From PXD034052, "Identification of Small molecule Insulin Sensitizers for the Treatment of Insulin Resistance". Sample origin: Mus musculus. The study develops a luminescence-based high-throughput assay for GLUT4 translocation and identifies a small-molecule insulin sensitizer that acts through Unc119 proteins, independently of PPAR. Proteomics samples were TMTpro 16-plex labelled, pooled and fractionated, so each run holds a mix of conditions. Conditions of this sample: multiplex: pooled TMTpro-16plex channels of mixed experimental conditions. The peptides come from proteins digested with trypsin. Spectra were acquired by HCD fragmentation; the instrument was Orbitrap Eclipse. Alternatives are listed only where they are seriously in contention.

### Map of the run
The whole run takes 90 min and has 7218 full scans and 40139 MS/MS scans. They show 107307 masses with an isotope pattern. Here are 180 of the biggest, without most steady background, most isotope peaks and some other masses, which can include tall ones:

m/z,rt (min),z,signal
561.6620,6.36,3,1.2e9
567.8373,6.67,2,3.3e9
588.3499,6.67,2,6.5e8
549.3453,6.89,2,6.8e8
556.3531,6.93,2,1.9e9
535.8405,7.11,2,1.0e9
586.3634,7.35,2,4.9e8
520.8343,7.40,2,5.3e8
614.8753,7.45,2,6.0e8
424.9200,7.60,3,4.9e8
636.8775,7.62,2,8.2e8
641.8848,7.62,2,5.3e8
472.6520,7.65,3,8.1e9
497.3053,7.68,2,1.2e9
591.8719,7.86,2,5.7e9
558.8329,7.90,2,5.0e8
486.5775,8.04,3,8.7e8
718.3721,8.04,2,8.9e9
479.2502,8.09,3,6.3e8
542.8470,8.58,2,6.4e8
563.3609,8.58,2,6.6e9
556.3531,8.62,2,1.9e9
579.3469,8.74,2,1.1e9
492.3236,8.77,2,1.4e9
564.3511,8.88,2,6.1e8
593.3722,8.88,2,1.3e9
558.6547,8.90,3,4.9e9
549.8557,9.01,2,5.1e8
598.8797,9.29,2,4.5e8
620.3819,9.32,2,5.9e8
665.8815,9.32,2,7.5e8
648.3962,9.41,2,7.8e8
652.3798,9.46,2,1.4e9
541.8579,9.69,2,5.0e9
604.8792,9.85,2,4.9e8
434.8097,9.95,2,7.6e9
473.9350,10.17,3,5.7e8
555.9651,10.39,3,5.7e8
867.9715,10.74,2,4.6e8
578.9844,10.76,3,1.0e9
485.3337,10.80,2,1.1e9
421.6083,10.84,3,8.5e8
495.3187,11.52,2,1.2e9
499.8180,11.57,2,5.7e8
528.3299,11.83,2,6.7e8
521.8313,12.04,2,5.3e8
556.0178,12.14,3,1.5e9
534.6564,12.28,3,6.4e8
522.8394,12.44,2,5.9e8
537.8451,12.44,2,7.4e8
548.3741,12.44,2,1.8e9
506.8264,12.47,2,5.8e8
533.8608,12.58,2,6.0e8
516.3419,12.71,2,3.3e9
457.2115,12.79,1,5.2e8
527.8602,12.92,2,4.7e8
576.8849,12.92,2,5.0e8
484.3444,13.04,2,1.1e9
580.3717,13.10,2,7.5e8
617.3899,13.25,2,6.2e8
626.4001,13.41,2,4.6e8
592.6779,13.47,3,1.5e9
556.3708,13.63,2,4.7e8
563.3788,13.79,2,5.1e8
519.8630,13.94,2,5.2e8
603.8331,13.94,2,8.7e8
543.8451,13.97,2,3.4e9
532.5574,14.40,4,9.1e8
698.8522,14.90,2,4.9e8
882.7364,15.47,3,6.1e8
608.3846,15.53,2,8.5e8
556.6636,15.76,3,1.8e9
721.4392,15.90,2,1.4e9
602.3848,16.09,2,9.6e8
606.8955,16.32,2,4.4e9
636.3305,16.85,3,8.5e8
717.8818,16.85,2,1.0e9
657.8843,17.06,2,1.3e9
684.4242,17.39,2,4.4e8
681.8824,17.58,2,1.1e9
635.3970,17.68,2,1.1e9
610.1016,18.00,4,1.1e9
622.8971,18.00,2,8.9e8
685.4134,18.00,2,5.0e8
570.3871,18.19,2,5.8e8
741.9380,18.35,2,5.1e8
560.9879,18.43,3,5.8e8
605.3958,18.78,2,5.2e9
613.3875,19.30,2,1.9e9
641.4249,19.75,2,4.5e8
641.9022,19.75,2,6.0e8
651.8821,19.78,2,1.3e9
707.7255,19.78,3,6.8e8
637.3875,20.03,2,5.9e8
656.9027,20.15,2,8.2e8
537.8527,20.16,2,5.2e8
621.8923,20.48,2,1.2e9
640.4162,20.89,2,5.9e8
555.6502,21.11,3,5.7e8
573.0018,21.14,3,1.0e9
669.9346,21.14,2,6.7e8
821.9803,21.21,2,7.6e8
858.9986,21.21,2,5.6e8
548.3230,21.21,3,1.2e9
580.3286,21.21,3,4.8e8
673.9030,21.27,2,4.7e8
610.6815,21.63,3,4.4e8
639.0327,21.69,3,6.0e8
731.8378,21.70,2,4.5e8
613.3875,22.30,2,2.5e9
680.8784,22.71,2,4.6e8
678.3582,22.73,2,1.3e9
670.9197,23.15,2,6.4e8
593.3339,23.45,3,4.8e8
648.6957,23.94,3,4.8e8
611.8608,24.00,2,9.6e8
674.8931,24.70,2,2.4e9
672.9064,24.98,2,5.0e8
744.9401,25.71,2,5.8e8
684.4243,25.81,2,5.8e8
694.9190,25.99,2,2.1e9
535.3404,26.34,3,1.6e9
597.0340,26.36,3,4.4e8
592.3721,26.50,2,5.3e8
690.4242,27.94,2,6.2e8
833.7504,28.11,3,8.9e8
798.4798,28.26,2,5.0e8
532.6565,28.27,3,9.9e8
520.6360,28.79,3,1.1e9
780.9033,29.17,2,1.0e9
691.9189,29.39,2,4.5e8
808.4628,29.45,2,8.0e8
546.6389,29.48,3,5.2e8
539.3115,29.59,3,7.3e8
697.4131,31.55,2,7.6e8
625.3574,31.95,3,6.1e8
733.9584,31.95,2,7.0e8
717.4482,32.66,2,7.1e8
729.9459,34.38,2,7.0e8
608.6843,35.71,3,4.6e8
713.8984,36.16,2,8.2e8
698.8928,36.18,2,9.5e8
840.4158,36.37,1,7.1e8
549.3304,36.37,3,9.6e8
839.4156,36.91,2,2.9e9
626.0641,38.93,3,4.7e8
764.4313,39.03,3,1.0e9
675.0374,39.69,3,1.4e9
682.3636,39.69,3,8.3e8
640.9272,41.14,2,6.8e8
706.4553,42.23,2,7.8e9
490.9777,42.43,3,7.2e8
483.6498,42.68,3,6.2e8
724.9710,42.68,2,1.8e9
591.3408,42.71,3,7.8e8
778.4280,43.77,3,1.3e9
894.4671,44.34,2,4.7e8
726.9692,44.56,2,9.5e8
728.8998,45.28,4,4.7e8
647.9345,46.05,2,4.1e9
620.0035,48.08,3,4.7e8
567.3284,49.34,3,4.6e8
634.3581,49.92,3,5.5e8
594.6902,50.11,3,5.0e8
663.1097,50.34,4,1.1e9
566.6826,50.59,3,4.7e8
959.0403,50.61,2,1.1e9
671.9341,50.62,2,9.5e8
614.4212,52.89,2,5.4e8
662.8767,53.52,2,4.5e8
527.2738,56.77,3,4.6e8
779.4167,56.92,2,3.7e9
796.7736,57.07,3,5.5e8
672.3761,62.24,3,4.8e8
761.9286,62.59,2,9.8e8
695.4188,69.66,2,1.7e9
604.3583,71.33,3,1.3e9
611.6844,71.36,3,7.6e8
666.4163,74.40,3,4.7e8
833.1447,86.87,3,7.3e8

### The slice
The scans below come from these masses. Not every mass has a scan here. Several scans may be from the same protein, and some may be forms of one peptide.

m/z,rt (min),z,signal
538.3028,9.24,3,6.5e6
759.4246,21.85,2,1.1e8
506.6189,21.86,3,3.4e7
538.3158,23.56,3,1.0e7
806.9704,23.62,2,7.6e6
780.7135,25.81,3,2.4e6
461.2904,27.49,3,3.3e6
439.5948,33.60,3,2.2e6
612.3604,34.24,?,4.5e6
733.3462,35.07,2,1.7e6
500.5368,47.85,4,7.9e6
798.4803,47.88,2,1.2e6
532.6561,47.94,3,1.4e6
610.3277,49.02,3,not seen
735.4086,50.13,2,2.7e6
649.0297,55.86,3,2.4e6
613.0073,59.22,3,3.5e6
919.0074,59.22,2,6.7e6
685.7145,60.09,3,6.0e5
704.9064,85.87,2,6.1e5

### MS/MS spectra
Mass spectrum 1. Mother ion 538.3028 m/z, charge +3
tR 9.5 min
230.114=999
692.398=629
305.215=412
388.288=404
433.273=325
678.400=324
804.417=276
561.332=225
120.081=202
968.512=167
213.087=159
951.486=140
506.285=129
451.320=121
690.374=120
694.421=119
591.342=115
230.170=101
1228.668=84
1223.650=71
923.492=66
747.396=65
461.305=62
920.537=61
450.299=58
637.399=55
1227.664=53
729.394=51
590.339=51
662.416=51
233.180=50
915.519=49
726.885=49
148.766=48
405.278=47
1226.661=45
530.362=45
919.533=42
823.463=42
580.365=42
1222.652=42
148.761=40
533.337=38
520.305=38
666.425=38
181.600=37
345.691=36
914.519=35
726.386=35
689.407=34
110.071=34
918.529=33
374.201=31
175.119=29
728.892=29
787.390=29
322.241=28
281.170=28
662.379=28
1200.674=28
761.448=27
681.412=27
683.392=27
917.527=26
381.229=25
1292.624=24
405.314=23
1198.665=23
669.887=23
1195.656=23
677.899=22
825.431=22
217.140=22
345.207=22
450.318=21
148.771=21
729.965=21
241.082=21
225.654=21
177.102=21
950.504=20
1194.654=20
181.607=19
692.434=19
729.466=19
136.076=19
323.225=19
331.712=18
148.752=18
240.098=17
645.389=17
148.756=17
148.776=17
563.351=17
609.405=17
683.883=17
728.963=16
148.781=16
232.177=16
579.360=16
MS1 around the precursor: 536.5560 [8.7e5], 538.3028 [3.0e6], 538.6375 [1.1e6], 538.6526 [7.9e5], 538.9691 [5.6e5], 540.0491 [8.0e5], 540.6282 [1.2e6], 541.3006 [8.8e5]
What each peak is:
- y2 +PN, 230.114
- y3 +K[TMTpro], 662.416
- y3++, 331.712
- b1 +[TMTpro]-Q, 433.273
- b2 +Q, 561.332
- b3 +E, 690.374
- b4 +G, 747.396
- b5 +G, 804.417
- b6 +F, 951.486
- b7++ +K[TMTpro], 692.398
- y2-NH3, 213.087
- y3-NH3, 645.389
- b5-NH3, 787.390
- b7-H2O++, 683.392
- b7-NH3++, 683.883
- a1, 405.278
- a2, 533.337
- a3, 662.379
- a6, 923.492
- K[TMTpro]P internal, 530.362
- GFK[TMTpro] internal, 637.399
- GGFK[TMTpro] internal, 694.421
- immonium F, 120.081
- intact tag, 305.215
Putative peptide: [TMTpro]-QQEGGFK[TMTpro]PN
Conf.: 0.99
Source protein: Vinculin (Pspc1, Q3TEB0)

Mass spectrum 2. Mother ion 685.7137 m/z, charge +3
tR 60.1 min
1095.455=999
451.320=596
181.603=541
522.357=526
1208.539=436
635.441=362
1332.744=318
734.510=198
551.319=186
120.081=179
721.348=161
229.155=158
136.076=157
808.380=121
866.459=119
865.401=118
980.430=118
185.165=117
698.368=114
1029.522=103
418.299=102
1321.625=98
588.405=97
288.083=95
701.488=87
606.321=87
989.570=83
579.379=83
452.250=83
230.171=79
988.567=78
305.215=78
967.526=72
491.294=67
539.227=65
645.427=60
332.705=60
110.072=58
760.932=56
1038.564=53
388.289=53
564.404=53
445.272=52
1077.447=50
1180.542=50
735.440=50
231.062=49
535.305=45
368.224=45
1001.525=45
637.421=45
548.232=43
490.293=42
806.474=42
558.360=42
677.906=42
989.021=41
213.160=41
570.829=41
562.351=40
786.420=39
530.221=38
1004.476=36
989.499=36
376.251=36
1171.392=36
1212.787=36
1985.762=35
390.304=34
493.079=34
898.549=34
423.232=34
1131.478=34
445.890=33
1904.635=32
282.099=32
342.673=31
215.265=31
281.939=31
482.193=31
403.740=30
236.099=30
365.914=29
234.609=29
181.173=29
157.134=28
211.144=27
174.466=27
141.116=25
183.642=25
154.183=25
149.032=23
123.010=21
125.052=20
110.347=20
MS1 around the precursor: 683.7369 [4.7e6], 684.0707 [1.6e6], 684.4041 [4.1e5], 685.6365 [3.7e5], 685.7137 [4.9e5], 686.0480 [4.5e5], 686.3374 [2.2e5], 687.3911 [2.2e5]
What each peak is:
- y1 +K[TMTpro], 451.320
- y2 +A, 522.357
- y3 +L, 635.441
- y4 +V, 734.510
- b1 +[TMTpro]-W, 491.294
- b2 +D, 606.321
- b3 +D, 721.348
- b4 +S, 808.380
- b5 +G, 865.401
- b6 +N[Deamidated], 980.430
- b7 +D, 1095.455
- b8 +I, 1208.539
- b9 +I, 1321.625
- b7-H2O, 1077.447
- a8, 1180.542
- IV-CO internal, 185.165
- IV internal, 213.160
- DD internal, 231.062
- GN[Deamidated]D internal, 288.083
- intact tag, 305.215
Putative peptide: [TMTpro]-WDDSGN[Deamidated]DIIVLAK[TMTpro]
Conf.: 0.99
Source protein: Catenin alpha-1 (Ctnna1, P26231) (or a close relative)

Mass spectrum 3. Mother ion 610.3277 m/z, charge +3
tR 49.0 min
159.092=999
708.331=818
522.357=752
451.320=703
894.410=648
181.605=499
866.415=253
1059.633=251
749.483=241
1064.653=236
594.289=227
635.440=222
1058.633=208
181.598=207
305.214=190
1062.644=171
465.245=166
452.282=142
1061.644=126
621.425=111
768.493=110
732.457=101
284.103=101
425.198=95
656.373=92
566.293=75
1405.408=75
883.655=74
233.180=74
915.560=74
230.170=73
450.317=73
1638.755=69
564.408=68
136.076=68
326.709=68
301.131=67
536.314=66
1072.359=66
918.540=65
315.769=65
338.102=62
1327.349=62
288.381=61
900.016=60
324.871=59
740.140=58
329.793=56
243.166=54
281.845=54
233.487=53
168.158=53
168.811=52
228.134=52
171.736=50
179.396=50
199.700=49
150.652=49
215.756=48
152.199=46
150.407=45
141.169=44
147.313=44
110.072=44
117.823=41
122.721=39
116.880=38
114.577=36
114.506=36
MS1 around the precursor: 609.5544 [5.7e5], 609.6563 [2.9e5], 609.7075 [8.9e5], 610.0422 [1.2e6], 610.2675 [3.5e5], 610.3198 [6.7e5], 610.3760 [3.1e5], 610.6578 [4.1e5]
What each peak is:
- y1 +K[TMTpro], 451.320
- y2 +A, 522.357
- y3 +L, 635.440
- y4 +N, 749.483
- b1 +[TMTpro]-C[Carbamidomethyl], 465.245
- b2 +E, 594.289
- b3 +N, 708.331
- b4 +W, 894.410
- y4-NH3, 732.457
- y5-NH3, 918.540
- a2, 566.293
- a4, 866.415
- NL internal, 228.134
- NW internal, 301.131
- immonium W, 159.092
- intact tag, 305.214
Putative peptide: [TMTpro]-C[Carbamidomethyl]ENWWNLAK[TMTpro]
Conf.: 0.99
Source protein: Exportin-4 (Xpo4, Q9ESJ0)

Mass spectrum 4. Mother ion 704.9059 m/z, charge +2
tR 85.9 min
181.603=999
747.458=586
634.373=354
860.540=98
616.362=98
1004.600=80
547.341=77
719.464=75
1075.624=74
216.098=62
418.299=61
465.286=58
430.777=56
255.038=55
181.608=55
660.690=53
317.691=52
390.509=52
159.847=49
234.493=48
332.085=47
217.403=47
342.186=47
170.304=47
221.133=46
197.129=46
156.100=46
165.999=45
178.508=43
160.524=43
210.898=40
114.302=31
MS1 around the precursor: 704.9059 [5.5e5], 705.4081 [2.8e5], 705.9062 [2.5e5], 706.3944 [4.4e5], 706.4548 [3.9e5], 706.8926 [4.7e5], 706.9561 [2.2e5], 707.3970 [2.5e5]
What each peak is:
- b1 +[TMTpro]-L, 418.299
- b2 +E, 547.341
- b3 +S, 634.373
- b4 +I, 747.458
- b5 +I, 860.540
- b7 +SG, 1004.600
- b8 +A, 1075.624
- b3-H2O, 616.362
- a4, 719.464
- SGA internal, 216.098
Putative peptide: [TMTpro]-LESIISGAALM
Conf.: 0.99
Source protein: Catenin alpha-1 (Ctnna1, P26231) (or a close relative)

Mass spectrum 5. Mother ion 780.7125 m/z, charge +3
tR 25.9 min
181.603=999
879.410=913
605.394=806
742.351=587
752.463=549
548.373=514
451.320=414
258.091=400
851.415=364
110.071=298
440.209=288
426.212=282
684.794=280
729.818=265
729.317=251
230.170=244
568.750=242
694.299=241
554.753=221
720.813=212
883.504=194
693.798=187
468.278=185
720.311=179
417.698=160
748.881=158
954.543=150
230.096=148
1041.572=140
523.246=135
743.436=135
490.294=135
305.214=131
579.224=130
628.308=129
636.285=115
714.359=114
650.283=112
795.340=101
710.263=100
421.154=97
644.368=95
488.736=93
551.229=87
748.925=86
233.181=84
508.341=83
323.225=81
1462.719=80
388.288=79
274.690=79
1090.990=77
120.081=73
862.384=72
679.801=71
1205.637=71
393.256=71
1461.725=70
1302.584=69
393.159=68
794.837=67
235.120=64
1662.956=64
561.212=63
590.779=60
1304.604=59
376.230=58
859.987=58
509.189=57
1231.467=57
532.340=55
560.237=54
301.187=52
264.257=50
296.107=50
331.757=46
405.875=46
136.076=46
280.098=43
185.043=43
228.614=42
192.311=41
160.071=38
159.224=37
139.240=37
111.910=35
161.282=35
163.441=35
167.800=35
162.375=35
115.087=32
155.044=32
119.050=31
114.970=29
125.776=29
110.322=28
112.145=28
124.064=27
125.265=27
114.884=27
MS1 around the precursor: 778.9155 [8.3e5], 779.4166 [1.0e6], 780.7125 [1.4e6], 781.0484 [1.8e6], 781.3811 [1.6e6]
What each peak is:
- y1 +K[TMTpro], 451.320
- y2 +P, 548.373
- y2++, 274.690
- y3 +G, 605.394
- y4 +F, 752.463
- y5 +M, 883.504
- y6 +A, 954.543
- y7 +S, 1041.572
- y10 +PC[Carbamidomethyl]Y, 1461.725
- b1 +[TMTpro]-Y, 468.278
- b2 +C[Carbamidomethyl], 628.308
- b3 +N, 742.351
- b4 +H, 879.410
- b4++, 440.209
- b5++ +P, 488.736
- b6++ +C[Carbamidomethyl], 568.750
- b7++ +Y, 650.283
- b8++ +S, 693.798
- b9++ +A, 729.317
- b10++ +M, 794.837
- b4-NH3, 862.384
- b6-NH3++, 560.237
- b8-H2O++, 684.794
- b9-H2O++, 720.311
- a3, 714.359
- a4, 851.415
- PC[Carbamidomethyl]-CO internal, 230.096
- HP internal, 235.120
- PC[Carbamidomethyl] internal, 258.091
- PC[Carbamidomethyl]Y internal, 421.154
- C[Carbamidomethyl]NHP internal, 509.189
- PC[Carbamidomethyl]YSA internal, 579.224
- PC[Carbamidomethyl]YSAM internal, 710.263
- immonium H, 110.071
- immonium F, 120.081
- immonium Y, 136.076
- intact tag, 305.214
- b8++ isotope, 694.299
- b9-H2O++ isotope, 720.813
- b9++ isotope, 729.818
- b10++ isotope, 795.340
- y10 isotope, 1462.719
Putative peptide: [TMTpro]-YC[Carbamidomethyl]NHPC[Carbamidomethyl]YSAMFGPK[TMTpro]
Conf.: 0.99
Source protein: Cysteine-rich protein 1 (Crip1, P63254)

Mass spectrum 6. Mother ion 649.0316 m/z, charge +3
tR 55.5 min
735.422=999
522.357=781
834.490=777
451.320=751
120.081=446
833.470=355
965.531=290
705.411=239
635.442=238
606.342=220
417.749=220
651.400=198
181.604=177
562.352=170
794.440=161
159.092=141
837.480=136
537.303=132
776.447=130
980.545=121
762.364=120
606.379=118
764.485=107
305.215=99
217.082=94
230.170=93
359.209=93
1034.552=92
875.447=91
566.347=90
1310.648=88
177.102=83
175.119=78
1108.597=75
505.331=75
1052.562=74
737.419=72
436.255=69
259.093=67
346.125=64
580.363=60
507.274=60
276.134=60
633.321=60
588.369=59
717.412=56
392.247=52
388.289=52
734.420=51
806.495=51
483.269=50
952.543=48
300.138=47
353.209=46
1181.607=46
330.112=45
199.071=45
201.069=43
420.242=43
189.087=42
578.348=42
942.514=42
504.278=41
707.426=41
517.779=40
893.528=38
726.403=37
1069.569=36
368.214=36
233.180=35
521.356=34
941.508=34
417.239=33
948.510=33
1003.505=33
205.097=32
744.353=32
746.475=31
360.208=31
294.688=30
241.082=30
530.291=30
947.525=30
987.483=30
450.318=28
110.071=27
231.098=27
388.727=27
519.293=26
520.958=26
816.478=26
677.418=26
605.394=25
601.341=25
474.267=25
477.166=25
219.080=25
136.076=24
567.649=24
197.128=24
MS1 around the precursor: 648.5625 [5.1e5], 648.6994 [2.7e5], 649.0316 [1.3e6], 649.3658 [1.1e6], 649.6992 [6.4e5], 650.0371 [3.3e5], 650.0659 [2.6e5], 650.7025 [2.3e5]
What each peak is:
- y1 +K[TMTpro], 451.320
- y2 +A, 522.357
- y3 +L, 635.442
- y4 +E, 764.485
- y5 +E, 893.528
- b1 +[TMTpro]-S, 392.247
- b2 +L, 505.331
- b3 +T, 606.379
- b4 +E, 735.422
- b5 +V, 834.490
- b6 +M, 965.531
- b7 +S, 1052.562
- b8 +E, 1181.607
- b9 +E, 1310.648
- y4-H2O, 746.475
- b3-H2O, 588.369
- b4-H2O, 717.412
- b5-H2O, 816.478
- b6-H2O, 947.525
- b7-H2O, 1034.552
- a4, 707.426
- a5, 806.495
- SE-CO internal, 189.087
- SE-H2O internal, 199.071
- MS-H2O internal, 201.069
- SE internal, 217.082
- MS internal, 219.080
- TE internal, 231.098
- EE-H2O internal, 241.082
- EE internal, 259.093
- SEE internal, 346.125
- MSEE internal, 477.166
- intact tag, 305.215
Putative peptide: [TMTpro]-SLTEVMSEELAK[TMTpro]
Conf.: 0.99
Source protein: Serine/threonine-protein kinase RIO3 (Riok3, Q9DBU3)

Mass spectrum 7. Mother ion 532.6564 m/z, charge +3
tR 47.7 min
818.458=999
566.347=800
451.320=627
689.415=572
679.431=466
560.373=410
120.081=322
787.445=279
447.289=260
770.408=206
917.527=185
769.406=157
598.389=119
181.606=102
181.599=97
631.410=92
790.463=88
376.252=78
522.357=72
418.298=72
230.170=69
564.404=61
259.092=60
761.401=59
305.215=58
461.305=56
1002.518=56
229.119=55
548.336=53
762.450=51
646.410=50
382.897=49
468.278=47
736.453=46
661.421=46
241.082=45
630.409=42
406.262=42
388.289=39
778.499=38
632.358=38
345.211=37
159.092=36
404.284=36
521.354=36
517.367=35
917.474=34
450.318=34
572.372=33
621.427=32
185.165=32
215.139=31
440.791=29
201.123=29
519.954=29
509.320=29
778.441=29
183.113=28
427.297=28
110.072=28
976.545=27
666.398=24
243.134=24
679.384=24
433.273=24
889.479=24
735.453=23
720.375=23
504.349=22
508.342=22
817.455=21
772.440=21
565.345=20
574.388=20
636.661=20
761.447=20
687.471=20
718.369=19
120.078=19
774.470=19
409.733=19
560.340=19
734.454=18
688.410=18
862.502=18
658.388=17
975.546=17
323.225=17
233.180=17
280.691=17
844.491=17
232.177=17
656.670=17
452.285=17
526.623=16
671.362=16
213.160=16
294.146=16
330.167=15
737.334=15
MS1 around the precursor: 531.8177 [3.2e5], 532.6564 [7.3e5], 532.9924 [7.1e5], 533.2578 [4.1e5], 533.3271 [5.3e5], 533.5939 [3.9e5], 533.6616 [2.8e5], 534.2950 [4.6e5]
What each peak is:
- y1 +K[TMTpro], 451.320
- y2 +D, 566.347
- y3 +L, 679.431
- y4 +V, 778.499
- b1 +[TMTpro]-A, 376.252
- b2 +A, 447.289
- b3 +L, 560.373
- b4 +E, 689.415
- b5 +E, 818.458
- b6 +V, 917.527
- y2-H2O, 548.336
- y3-H2O, 661.421
- a5, 790.463
- VL-CO internal, 185.165
- EV-CO internal, 201.123
- VL internal, 213.160
- LE-CO internal, 215.139
- EV internal, 229.119
- EE-H2O internal, 241.082
- LE internal, 243.134
- EE internal, 259.092
- intact tag, 305.215
Putative peptide: [TMTpro]-AALEEVLDK[TMTpro]
Conf.: 0.99
Source protein: Exportin-4 (Xpo4, Q9ESJ0)

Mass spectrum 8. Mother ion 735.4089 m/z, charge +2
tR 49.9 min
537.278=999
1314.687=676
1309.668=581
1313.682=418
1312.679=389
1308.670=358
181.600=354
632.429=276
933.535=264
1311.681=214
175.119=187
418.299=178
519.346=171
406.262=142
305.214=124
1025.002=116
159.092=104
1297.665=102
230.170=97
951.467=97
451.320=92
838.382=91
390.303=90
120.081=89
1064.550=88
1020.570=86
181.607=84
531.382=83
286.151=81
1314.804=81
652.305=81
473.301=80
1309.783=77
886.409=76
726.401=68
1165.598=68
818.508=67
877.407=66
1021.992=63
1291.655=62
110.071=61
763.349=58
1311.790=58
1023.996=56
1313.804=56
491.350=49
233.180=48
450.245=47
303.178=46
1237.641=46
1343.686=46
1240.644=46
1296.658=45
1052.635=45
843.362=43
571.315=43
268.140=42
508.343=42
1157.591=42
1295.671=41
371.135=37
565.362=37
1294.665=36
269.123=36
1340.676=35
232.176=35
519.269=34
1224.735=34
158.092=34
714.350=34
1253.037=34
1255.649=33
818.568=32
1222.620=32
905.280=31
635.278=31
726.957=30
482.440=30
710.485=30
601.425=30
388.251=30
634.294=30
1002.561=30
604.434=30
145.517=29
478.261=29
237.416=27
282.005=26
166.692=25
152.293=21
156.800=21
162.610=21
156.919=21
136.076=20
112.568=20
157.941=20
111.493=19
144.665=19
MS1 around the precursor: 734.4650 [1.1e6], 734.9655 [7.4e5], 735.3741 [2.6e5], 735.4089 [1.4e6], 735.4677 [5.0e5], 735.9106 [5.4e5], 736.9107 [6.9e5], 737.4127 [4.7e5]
What each peak is:
- y1 +R, 175.119
- y2 +Q, 303.178
- y3 +F, 450.245
- y4 +S, 537.278
- y5 +D, 652.305
- y6 +W, 838.382
- y7 +L, 951.467
- y8 +L, 1064.550
- b1 +[TMTpro]-T, 406.262
- b2 +L, 519.346
- b3 +L, 632.429
- b4 +W, 818.508
- b5 +D, 933.535
- b6 +S, 1020.570
- y1-NH3, 158.092
- y2-NH3, 286.151
- y4-H2O, 519.269
- y5-H2O, 634.294
- y5-NH3, 635.278
- b6-H2O, 1002.561
- a2, 491.350
- a3, 604.434
- p-H2O++, 726.401
- immonium F, 120.081
- immonium W, 159.092
- intact tag, 305.214
Putative peptide: [TMTpro]-TLLWDSFQR
Conf.: 0.99
Source protein: HAUS augmin-like complex, subunit 6 (Haus6, Q6NV99)

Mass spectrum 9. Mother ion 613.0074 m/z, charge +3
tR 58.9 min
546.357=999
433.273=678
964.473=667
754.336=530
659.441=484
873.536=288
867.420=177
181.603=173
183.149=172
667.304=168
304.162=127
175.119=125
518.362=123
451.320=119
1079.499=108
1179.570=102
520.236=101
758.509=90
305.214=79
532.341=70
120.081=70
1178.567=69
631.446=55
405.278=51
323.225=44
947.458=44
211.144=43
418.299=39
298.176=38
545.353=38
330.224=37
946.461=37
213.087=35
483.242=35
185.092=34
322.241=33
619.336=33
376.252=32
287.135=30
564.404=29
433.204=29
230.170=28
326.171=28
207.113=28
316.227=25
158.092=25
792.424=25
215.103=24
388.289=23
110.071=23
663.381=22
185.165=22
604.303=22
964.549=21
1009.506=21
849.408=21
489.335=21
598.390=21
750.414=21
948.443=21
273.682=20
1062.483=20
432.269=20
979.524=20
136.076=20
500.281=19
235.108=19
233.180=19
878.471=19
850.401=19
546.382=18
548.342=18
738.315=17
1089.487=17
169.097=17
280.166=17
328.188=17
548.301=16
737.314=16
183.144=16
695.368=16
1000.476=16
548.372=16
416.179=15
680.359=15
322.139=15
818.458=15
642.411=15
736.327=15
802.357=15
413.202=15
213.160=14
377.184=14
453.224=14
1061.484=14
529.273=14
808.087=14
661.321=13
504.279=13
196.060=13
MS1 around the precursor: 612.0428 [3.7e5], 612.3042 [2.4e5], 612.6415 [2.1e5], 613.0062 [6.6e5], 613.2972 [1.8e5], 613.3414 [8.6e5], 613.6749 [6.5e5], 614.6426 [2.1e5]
What each peak is:
- y1 +R, 175.119
- y2 +E, 304.162
- y3 +E, 433.204
- y4 +S, 520.236
- y5 +F, 667.304
- y6 +S, 754.336
- y7 +L, 867.420
- y8 +P, 964.473
- y9 +D, 1079.499
- y10 +V, 1178.567
- b1 +[TMTpro]-Q, 433.273
- b2 +I, 546.357
- b3 +I, 659.441
- b4 +V, 758.509
- b5 +D, 873.536
- y1-NH3, 158.092
- y2-NH3, 287.135
- y3-NH3, 416.179
- y6-H2O, 736.327
- y6-NH3, 737.314
- y7-H2O, 849.408
- y7-NH3, 850.401
- y8-H2O, 946.461
- y9-H2O, 1061.484
- b3-NH3, 642.411
- a1, 405.278
- a2, 518.362
- a3, 631.446
- PL-CO internal, 183.149
- DP-CO internal, 185.092
- IV-CO internal, 185.165
- SF-CO internal, 207.113
- PL internal, 211.144
- DP internal, 213.087
- IV internal, 213.160
- VD internal, 215.103
- SF internal, 235.108
- PLS-H2O internal, 280.166
- PLS internal, 298.176
- SFS internal, 322.139
- DPL internal, 326.171
- IVD internal, 328.188
- DPLS internal, 413.202
- PLSFSE internal, 661.321
- immonium F, 120.081
- intact tag, 305.214
- y8-H2O isotope, 947.458
Putative peptide: [TMTpro]-QIIVDPLSFSEER
Conf.: 0.99
Source protein: Catenin alpha-1 (Ctnna1, P26231)

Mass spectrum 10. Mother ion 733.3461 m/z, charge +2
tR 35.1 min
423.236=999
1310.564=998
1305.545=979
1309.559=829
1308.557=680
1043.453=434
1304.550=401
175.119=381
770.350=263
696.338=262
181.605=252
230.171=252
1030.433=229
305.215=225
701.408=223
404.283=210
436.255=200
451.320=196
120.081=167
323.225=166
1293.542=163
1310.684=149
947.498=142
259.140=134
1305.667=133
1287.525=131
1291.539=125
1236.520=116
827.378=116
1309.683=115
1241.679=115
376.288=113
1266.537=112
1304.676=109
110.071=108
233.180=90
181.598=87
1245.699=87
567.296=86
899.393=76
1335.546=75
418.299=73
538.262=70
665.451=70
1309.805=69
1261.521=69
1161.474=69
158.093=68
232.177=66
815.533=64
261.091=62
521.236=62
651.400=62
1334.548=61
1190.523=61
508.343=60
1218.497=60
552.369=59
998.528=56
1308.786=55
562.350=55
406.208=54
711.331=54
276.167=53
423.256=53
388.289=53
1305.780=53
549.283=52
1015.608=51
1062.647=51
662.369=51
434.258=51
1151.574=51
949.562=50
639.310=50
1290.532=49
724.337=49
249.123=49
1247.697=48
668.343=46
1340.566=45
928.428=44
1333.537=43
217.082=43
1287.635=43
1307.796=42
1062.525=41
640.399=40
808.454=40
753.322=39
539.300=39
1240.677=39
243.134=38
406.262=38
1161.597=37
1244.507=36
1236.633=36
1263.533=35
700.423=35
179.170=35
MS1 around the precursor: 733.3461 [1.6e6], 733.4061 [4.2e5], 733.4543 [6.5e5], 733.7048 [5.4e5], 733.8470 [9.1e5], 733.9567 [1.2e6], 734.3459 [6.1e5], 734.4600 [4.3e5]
What each peak is:
- y1 +R, 175.119
- y2 +T, 276.167
- y3 +F, 423.236
- y4 +D, 538.262
- y5 +T, 639.310
- y6 +M, 770.350
- y7 +E, 899.393
- y8 +M, 1030.433
- b1 +[TMTpro]-M, 436.255
- b2 +M, 567.296
- b3 +E, 696.338
- b4 +M, 827.378
- b5 +T, 928.428
- b6 +D, 1043.453
- b7 +F, 1190.523
- y1-NH3, 158.093
- y2-NH3, 259.140
- y3-NH3, 406.208
- y4-NH3, 521.236
- y6-NH3, 753.322
- b2-H2O, 549.283
- a2, 539.300
- a3, 668.343
- p-H2O++, 724.337
- immonium F, 120.081
- intact tag, 305.215
Putative peptide: [TMTpro]-MMEMTDFTR
Conf.: 0.99
Source protein: Catenin alpha-1 (Ctnna1, P26231) (or a close relative)

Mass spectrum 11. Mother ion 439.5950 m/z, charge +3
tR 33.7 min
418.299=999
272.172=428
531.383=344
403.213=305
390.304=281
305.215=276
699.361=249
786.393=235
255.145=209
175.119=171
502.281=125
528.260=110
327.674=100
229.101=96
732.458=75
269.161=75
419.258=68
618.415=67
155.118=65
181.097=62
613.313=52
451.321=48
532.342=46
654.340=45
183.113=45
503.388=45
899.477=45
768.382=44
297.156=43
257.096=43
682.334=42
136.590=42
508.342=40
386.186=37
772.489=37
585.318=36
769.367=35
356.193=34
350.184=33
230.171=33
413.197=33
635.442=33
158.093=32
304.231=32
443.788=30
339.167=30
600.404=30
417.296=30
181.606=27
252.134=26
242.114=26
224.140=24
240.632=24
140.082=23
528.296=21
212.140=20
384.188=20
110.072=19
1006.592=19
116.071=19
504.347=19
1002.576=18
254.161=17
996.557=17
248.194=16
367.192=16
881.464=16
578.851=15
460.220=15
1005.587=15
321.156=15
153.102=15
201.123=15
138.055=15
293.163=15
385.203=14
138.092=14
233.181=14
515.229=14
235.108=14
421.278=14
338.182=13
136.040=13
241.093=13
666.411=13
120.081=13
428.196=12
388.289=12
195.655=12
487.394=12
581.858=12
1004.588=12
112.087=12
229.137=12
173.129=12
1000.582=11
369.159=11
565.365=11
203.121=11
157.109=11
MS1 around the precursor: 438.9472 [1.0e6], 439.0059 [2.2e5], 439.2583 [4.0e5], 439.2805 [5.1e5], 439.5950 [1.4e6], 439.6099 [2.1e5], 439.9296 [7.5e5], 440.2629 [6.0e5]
What each peak is:
- y1 +R, 175.119
- y2 +P, 272.172
- y2++, 136.590
- y3 +M, 403.213
- y4 +V, 502.281
- y5 +T[Dehydrated], 585.318
- y5++, 293.163
- y6 +N, 699.361
- y6++, 350.184
- y7 +S, 786.393
- y8 +L, 899.477
- b1 +[TMTpro]-L, 418.299
- b2 +L, 531.383
- b3 +S, 618.415
- b4 +N, 732.458
- y1-H2O, 157.109
- y1-NH3, 158.093
- y2-H2O, 254.161
- y2-NH3, 255.145
- y3-H2O, 385.203
- y3-NH3, 386.186
- y6-NH3, 682.334
- y7-H2O, 768.382
- y7-NH3, 769.367
- y8-H2O, 881.464
- b3-H2O, 600.404
- a1, 390.304
- a2, 503.388
- T[Dehydrated]V-CO internal, 155.118
- LS-CO internal, 173.129
- T[Dehydrated]V internal, 183.113
- LS internal, 201.123
- MP internal, 229.101
- NT[Dehydrated]V internal, 297.156
- SNT[Dehydrated]V internal, 384.188
- NT[Dehydrated]VM internal, 428.196
- immonium R-NH3, 112.087
- intact tag, 305.215
Putative peptide: [TMTpro]-LLSNT[Dehydrated]VMPR
Conf.: 0.90
Source protein: Catenin alpha-1 (Ctnna1, P26231)

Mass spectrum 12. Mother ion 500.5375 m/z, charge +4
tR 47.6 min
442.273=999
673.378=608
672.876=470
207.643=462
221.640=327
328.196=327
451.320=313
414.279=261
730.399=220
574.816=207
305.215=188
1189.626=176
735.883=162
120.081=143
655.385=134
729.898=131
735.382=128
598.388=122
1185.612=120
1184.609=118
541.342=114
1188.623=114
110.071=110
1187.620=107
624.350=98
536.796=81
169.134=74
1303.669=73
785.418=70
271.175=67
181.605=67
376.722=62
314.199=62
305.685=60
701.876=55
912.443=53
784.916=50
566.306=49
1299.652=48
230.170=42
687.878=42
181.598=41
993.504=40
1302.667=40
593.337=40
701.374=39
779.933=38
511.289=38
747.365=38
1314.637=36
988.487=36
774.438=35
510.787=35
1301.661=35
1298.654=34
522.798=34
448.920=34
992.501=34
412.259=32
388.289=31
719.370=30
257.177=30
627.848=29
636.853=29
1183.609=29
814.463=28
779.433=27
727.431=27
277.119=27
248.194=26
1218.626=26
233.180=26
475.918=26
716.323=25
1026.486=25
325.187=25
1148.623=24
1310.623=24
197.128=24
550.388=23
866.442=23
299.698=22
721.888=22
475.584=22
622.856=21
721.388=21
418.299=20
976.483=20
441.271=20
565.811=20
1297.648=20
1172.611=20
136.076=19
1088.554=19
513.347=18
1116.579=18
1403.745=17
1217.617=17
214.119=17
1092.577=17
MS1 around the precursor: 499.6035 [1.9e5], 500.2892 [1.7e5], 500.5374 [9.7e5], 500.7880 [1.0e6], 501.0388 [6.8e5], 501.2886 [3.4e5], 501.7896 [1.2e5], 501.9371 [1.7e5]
What each peak is: none
Putative peptide: unknown

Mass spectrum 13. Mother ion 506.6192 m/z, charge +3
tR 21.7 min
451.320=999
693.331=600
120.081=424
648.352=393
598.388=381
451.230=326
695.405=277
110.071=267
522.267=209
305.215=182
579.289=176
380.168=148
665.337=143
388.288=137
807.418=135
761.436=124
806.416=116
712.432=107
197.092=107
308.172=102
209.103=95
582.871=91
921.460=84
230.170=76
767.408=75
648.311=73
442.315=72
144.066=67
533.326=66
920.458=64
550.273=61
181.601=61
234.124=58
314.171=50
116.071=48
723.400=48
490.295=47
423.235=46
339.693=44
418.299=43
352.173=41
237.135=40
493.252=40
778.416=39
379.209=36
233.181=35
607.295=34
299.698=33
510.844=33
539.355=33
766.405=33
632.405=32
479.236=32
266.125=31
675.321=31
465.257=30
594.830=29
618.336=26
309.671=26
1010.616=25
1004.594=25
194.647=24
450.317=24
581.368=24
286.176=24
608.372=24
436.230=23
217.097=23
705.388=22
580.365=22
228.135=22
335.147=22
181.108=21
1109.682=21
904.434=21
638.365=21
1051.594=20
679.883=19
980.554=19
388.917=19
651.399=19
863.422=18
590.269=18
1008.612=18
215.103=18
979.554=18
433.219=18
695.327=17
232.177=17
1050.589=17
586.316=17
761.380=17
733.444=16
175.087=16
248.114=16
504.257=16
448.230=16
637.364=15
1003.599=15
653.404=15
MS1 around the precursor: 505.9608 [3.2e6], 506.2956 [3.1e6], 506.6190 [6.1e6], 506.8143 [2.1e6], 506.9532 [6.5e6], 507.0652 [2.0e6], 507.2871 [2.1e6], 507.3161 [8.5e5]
What each peak is:
- y1 +K[TMTpro], 451.320
- y2 +F, 598.388
- y2++, 299.698
- y3 +N, 712.432
- b1 +[Acetyl]-T, 144.066
- b2 +A, 215.103
- b3 +V, 314.171
- b4 +H, 451.230
- b5 +A, 522.267
- b6 +G, 579.289
- b7 +N, 693.331
- b8 +I, 806.416
- b9 +N, 920.458
- y2-NH3, 581.368
- y3-NH3, 695.405
- y6-NH3, 979.554
- y7-NH3, 1050.589
- b2-H2O, 197.092
- b4-H2O, 433.219
- b5-H2O, 504.257
- b7-H2O, 675.321
- a1, 116.071
- a3, 286.176
- a4, 423.235
- a7, 665.337
- a8, 778.416
- HA-CO internal, 181.108
- HA internal, 209.103
- NI internal, 228.135
- VH internal, 237.135
- HAG internal, 266.125
- AVH internal, 308.172
- AVHA internal, 379.209
- HAGN internal, 380.168
- immonium H, 110.071
- immonium F, 120.081
- intact tag, 305.215
- y6-NH3 isotope, 980.554
- y7-NH3 isotope, 1051.594
Putative peptide: [Acetyl]-TAVHAGNINFK[TMTpro]
Conf.: 0.99
Source protein: Catenin alpha-1 (Ctnna1, P26231)

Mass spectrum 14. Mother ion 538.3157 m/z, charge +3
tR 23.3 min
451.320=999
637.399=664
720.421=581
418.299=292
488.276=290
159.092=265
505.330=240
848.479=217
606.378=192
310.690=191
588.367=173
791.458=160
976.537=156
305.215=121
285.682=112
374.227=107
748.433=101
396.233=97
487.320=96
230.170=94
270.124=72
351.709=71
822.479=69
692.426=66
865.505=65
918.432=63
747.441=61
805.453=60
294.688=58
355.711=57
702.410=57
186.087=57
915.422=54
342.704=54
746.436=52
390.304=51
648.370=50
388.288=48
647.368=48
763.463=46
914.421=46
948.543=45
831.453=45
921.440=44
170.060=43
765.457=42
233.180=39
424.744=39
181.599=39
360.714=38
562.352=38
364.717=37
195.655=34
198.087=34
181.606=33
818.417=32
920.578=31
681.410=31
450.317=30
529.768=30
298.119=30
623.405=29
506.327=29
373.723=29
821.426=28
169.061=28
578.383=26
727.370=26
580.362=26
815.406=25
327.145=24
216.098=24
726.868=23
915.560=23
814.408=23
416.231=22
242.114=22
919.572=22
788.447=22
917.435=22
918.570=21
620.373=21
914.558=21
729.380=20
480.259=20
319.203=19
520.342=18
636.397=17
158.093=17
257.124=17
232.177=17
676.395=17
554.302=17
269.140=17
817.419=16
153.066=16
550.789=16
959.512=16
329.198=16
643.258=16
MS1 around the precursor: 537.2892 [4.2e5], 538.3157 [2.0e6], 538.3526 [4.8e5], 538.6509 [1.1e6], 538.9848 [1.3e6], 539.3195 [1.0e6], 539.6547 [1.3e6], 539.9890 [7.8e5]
What each peak is:
- y1 +K[TMTpro], 451.320
- y2 +W, 637.399
- y2++, 319.203
- y3 +Q, 765.457
- y4 +G, 822.479
- b1 +[TMTpro]-L, 418.299
- b2 +S, 505.330
- b3 +T, 606.378
- b4 +N, 720.421
- b5 +A, 791.458
- b6 +G, 848.479
- b7 +Q, 976.537
- y2-NH3, 620.373
- y2-NH3++, 310.690
- y3-NH3, 748.433
- y4-NH3, 805.453
- b2-H2O, 487.320
- b3-H2O, 588.367
- b4-H2O, 702.410
- b6-NH3, 831.453
- b7-NH3, 959.512
- a1, 390.304
- a3, 578.383
- a4, 692.426
- a5, 763.463
- a7, 948.543
- NA-CO internal, 158.093
- NA internal, 186.087
- TN-H2O internal, 198.087
- TN internal, 216.098
- AGQ internal, 257.124
- immonium W, 159.092
- intact tag, 305.215
Putative peptide: [TMTpro]-LSTNAGQWK[TMTpro]
Conf.: 0.99
Source protein: Armadillo-like helical domain-containing protein 3 (Armh3, Q6PD19)

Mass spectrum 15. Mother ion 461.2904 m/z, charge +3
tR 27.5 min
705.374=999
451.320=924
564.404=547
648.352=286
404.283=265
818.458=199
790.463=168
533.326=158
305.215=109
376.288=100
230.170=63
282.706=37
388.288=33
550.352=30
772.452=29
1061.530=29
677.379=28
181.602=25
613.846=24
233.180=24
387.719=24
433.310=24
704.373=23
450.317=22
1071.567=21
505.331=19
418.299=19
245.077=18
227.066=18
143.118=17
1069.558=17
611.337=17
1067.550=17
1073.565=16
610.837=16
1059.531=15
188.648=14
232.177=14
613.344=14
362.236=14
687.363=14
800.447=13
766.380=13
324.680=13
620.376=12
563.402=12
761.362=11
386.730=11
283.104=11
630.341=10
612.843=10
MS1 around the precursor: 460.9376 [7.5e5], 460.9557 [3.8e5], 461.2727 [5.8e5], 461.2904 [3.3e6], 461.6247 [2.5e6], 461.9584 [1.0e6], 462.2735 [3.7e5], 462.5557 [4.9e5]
What each peak is:
- y1 +K[TMTpro], 451.320
- y2 +L, 564.404
- y2++, 282.706
- b1 +[TMTpro]-V, 404.283
- b2 +E, 533.326
- b3 +D, 648.352
- b4 +G, 705.374
- b5 +I, 818.458
- y1-H2O, 433.310
- b3-H2O, 630.341
- b4-H2O, 687.363
- b5-H2O, 800.447
- a1, 376.288
- a2, 505.331
- a4, 677.379
- a5, 790.463
- ED-H2O internal, 227.066
- ED internal, 245.077
- intact tag, 305.215
Putative peptide: [TMTpro]-VEDGILK[TMTpro]
Conf.: 0.90
Lower-ranked matches: [TMTpro]-VEDGLIK[TMTpro] 0.05
These differ only by I and L, which have the same mass.
Source protein: Catenin alpha-1 (Ctnna1, P26231) (or a close relative)

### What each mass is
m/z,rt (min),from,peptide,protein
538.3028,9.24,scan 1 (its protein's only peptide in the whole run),[TMTpro]-QQEGGFK[TMTpro]PN,Pspc1 (rests on one peptide)
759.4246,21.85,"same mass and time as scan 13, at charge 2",[Acetyl]-TAVHAGNINFK[TMTpro],Ctnna1
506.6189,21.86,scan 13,[Acetyl]-TAVHAGNINFK[TMTpro],Ctnna1
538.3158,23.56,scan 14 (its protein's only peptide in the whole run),[TMTpro]-LSTNAGQWK[TMTpro],Armh3 (rests on one peptide)
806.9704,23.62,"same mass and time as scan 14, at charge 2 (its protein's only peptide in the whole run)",[TMTpro]-LSTNAGQWK[TMTpro],Armh3 (rests on one peptide)
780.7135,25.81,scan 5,[TMTpro]-YC[Carbamidomethyl]NHPC[Carbamidomethyl]YSAMFGPK[TMTpro],Crip1
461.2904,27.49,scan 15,[TMTpro]-VEDGILK[TMTpro],Ctnna1 (or a close relative)
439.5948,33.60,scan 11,[TMTpro]-LLSNT[Dehydrated]VMPR,Ctnna1
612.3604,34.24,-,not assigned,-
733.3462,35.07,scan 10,[TMTpro]-MMEMTDFTR,Ctnna1 (or a close relative)
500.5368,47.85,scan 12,not assigned,-
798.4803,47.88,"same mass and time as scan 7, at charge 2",[TMTpro]-AALEEVLDK[TMTpro],Xpo4
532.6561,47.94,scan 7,[TMTpro]-AALEEVLDK[TMTpro],Xpo4
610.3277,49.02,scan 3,[TMTpro]-C[Carbamidomethyl]ENWWNLAK[TMTpro],Xpo4
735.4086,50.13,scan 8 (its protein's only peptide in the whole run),[TMTpro]-TLLWDSFQR,Haus6 (rests on one peptide)
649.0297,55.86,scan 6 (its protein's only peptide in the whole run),[TMTpro]-SLTEVMSEELAK[TMTpro],Riok3 (rests on one peptide)
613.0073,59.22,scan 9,[TMTpro]-QIIVDPLSFSEER,Ctnna1
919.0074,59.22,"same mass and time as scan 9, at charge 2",[TMTpro]-QIIVDPLSFSEER,Ctnna1
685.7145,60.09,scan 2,[TMTpro]-WDDSGN[Deamidated]DIIVLAK[TMTpro],Ctnna1 (or a close relative)
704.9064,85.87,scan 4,[TMTpro]-LESIISGAALM,Ctnna1 (or a close relative)

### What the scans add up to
- Scans 2, 4, 9, 10, 11, 13 and 15: 7 peptides of Catenin alpha-1 (Ctnna1, P26231). These scans cover residues 2-12, 157-163, 288-300, 309-319, 578-586, 705-717 and 723-731 of its 906 residues. 4 of the peptides could also come from a close relative.
- Scans 3 and 7: 2 peptides of Exportin-4 (Xpo4, Q9ESJ0). These scans cover residues 386-394 and 723-731 of its 1151 residues.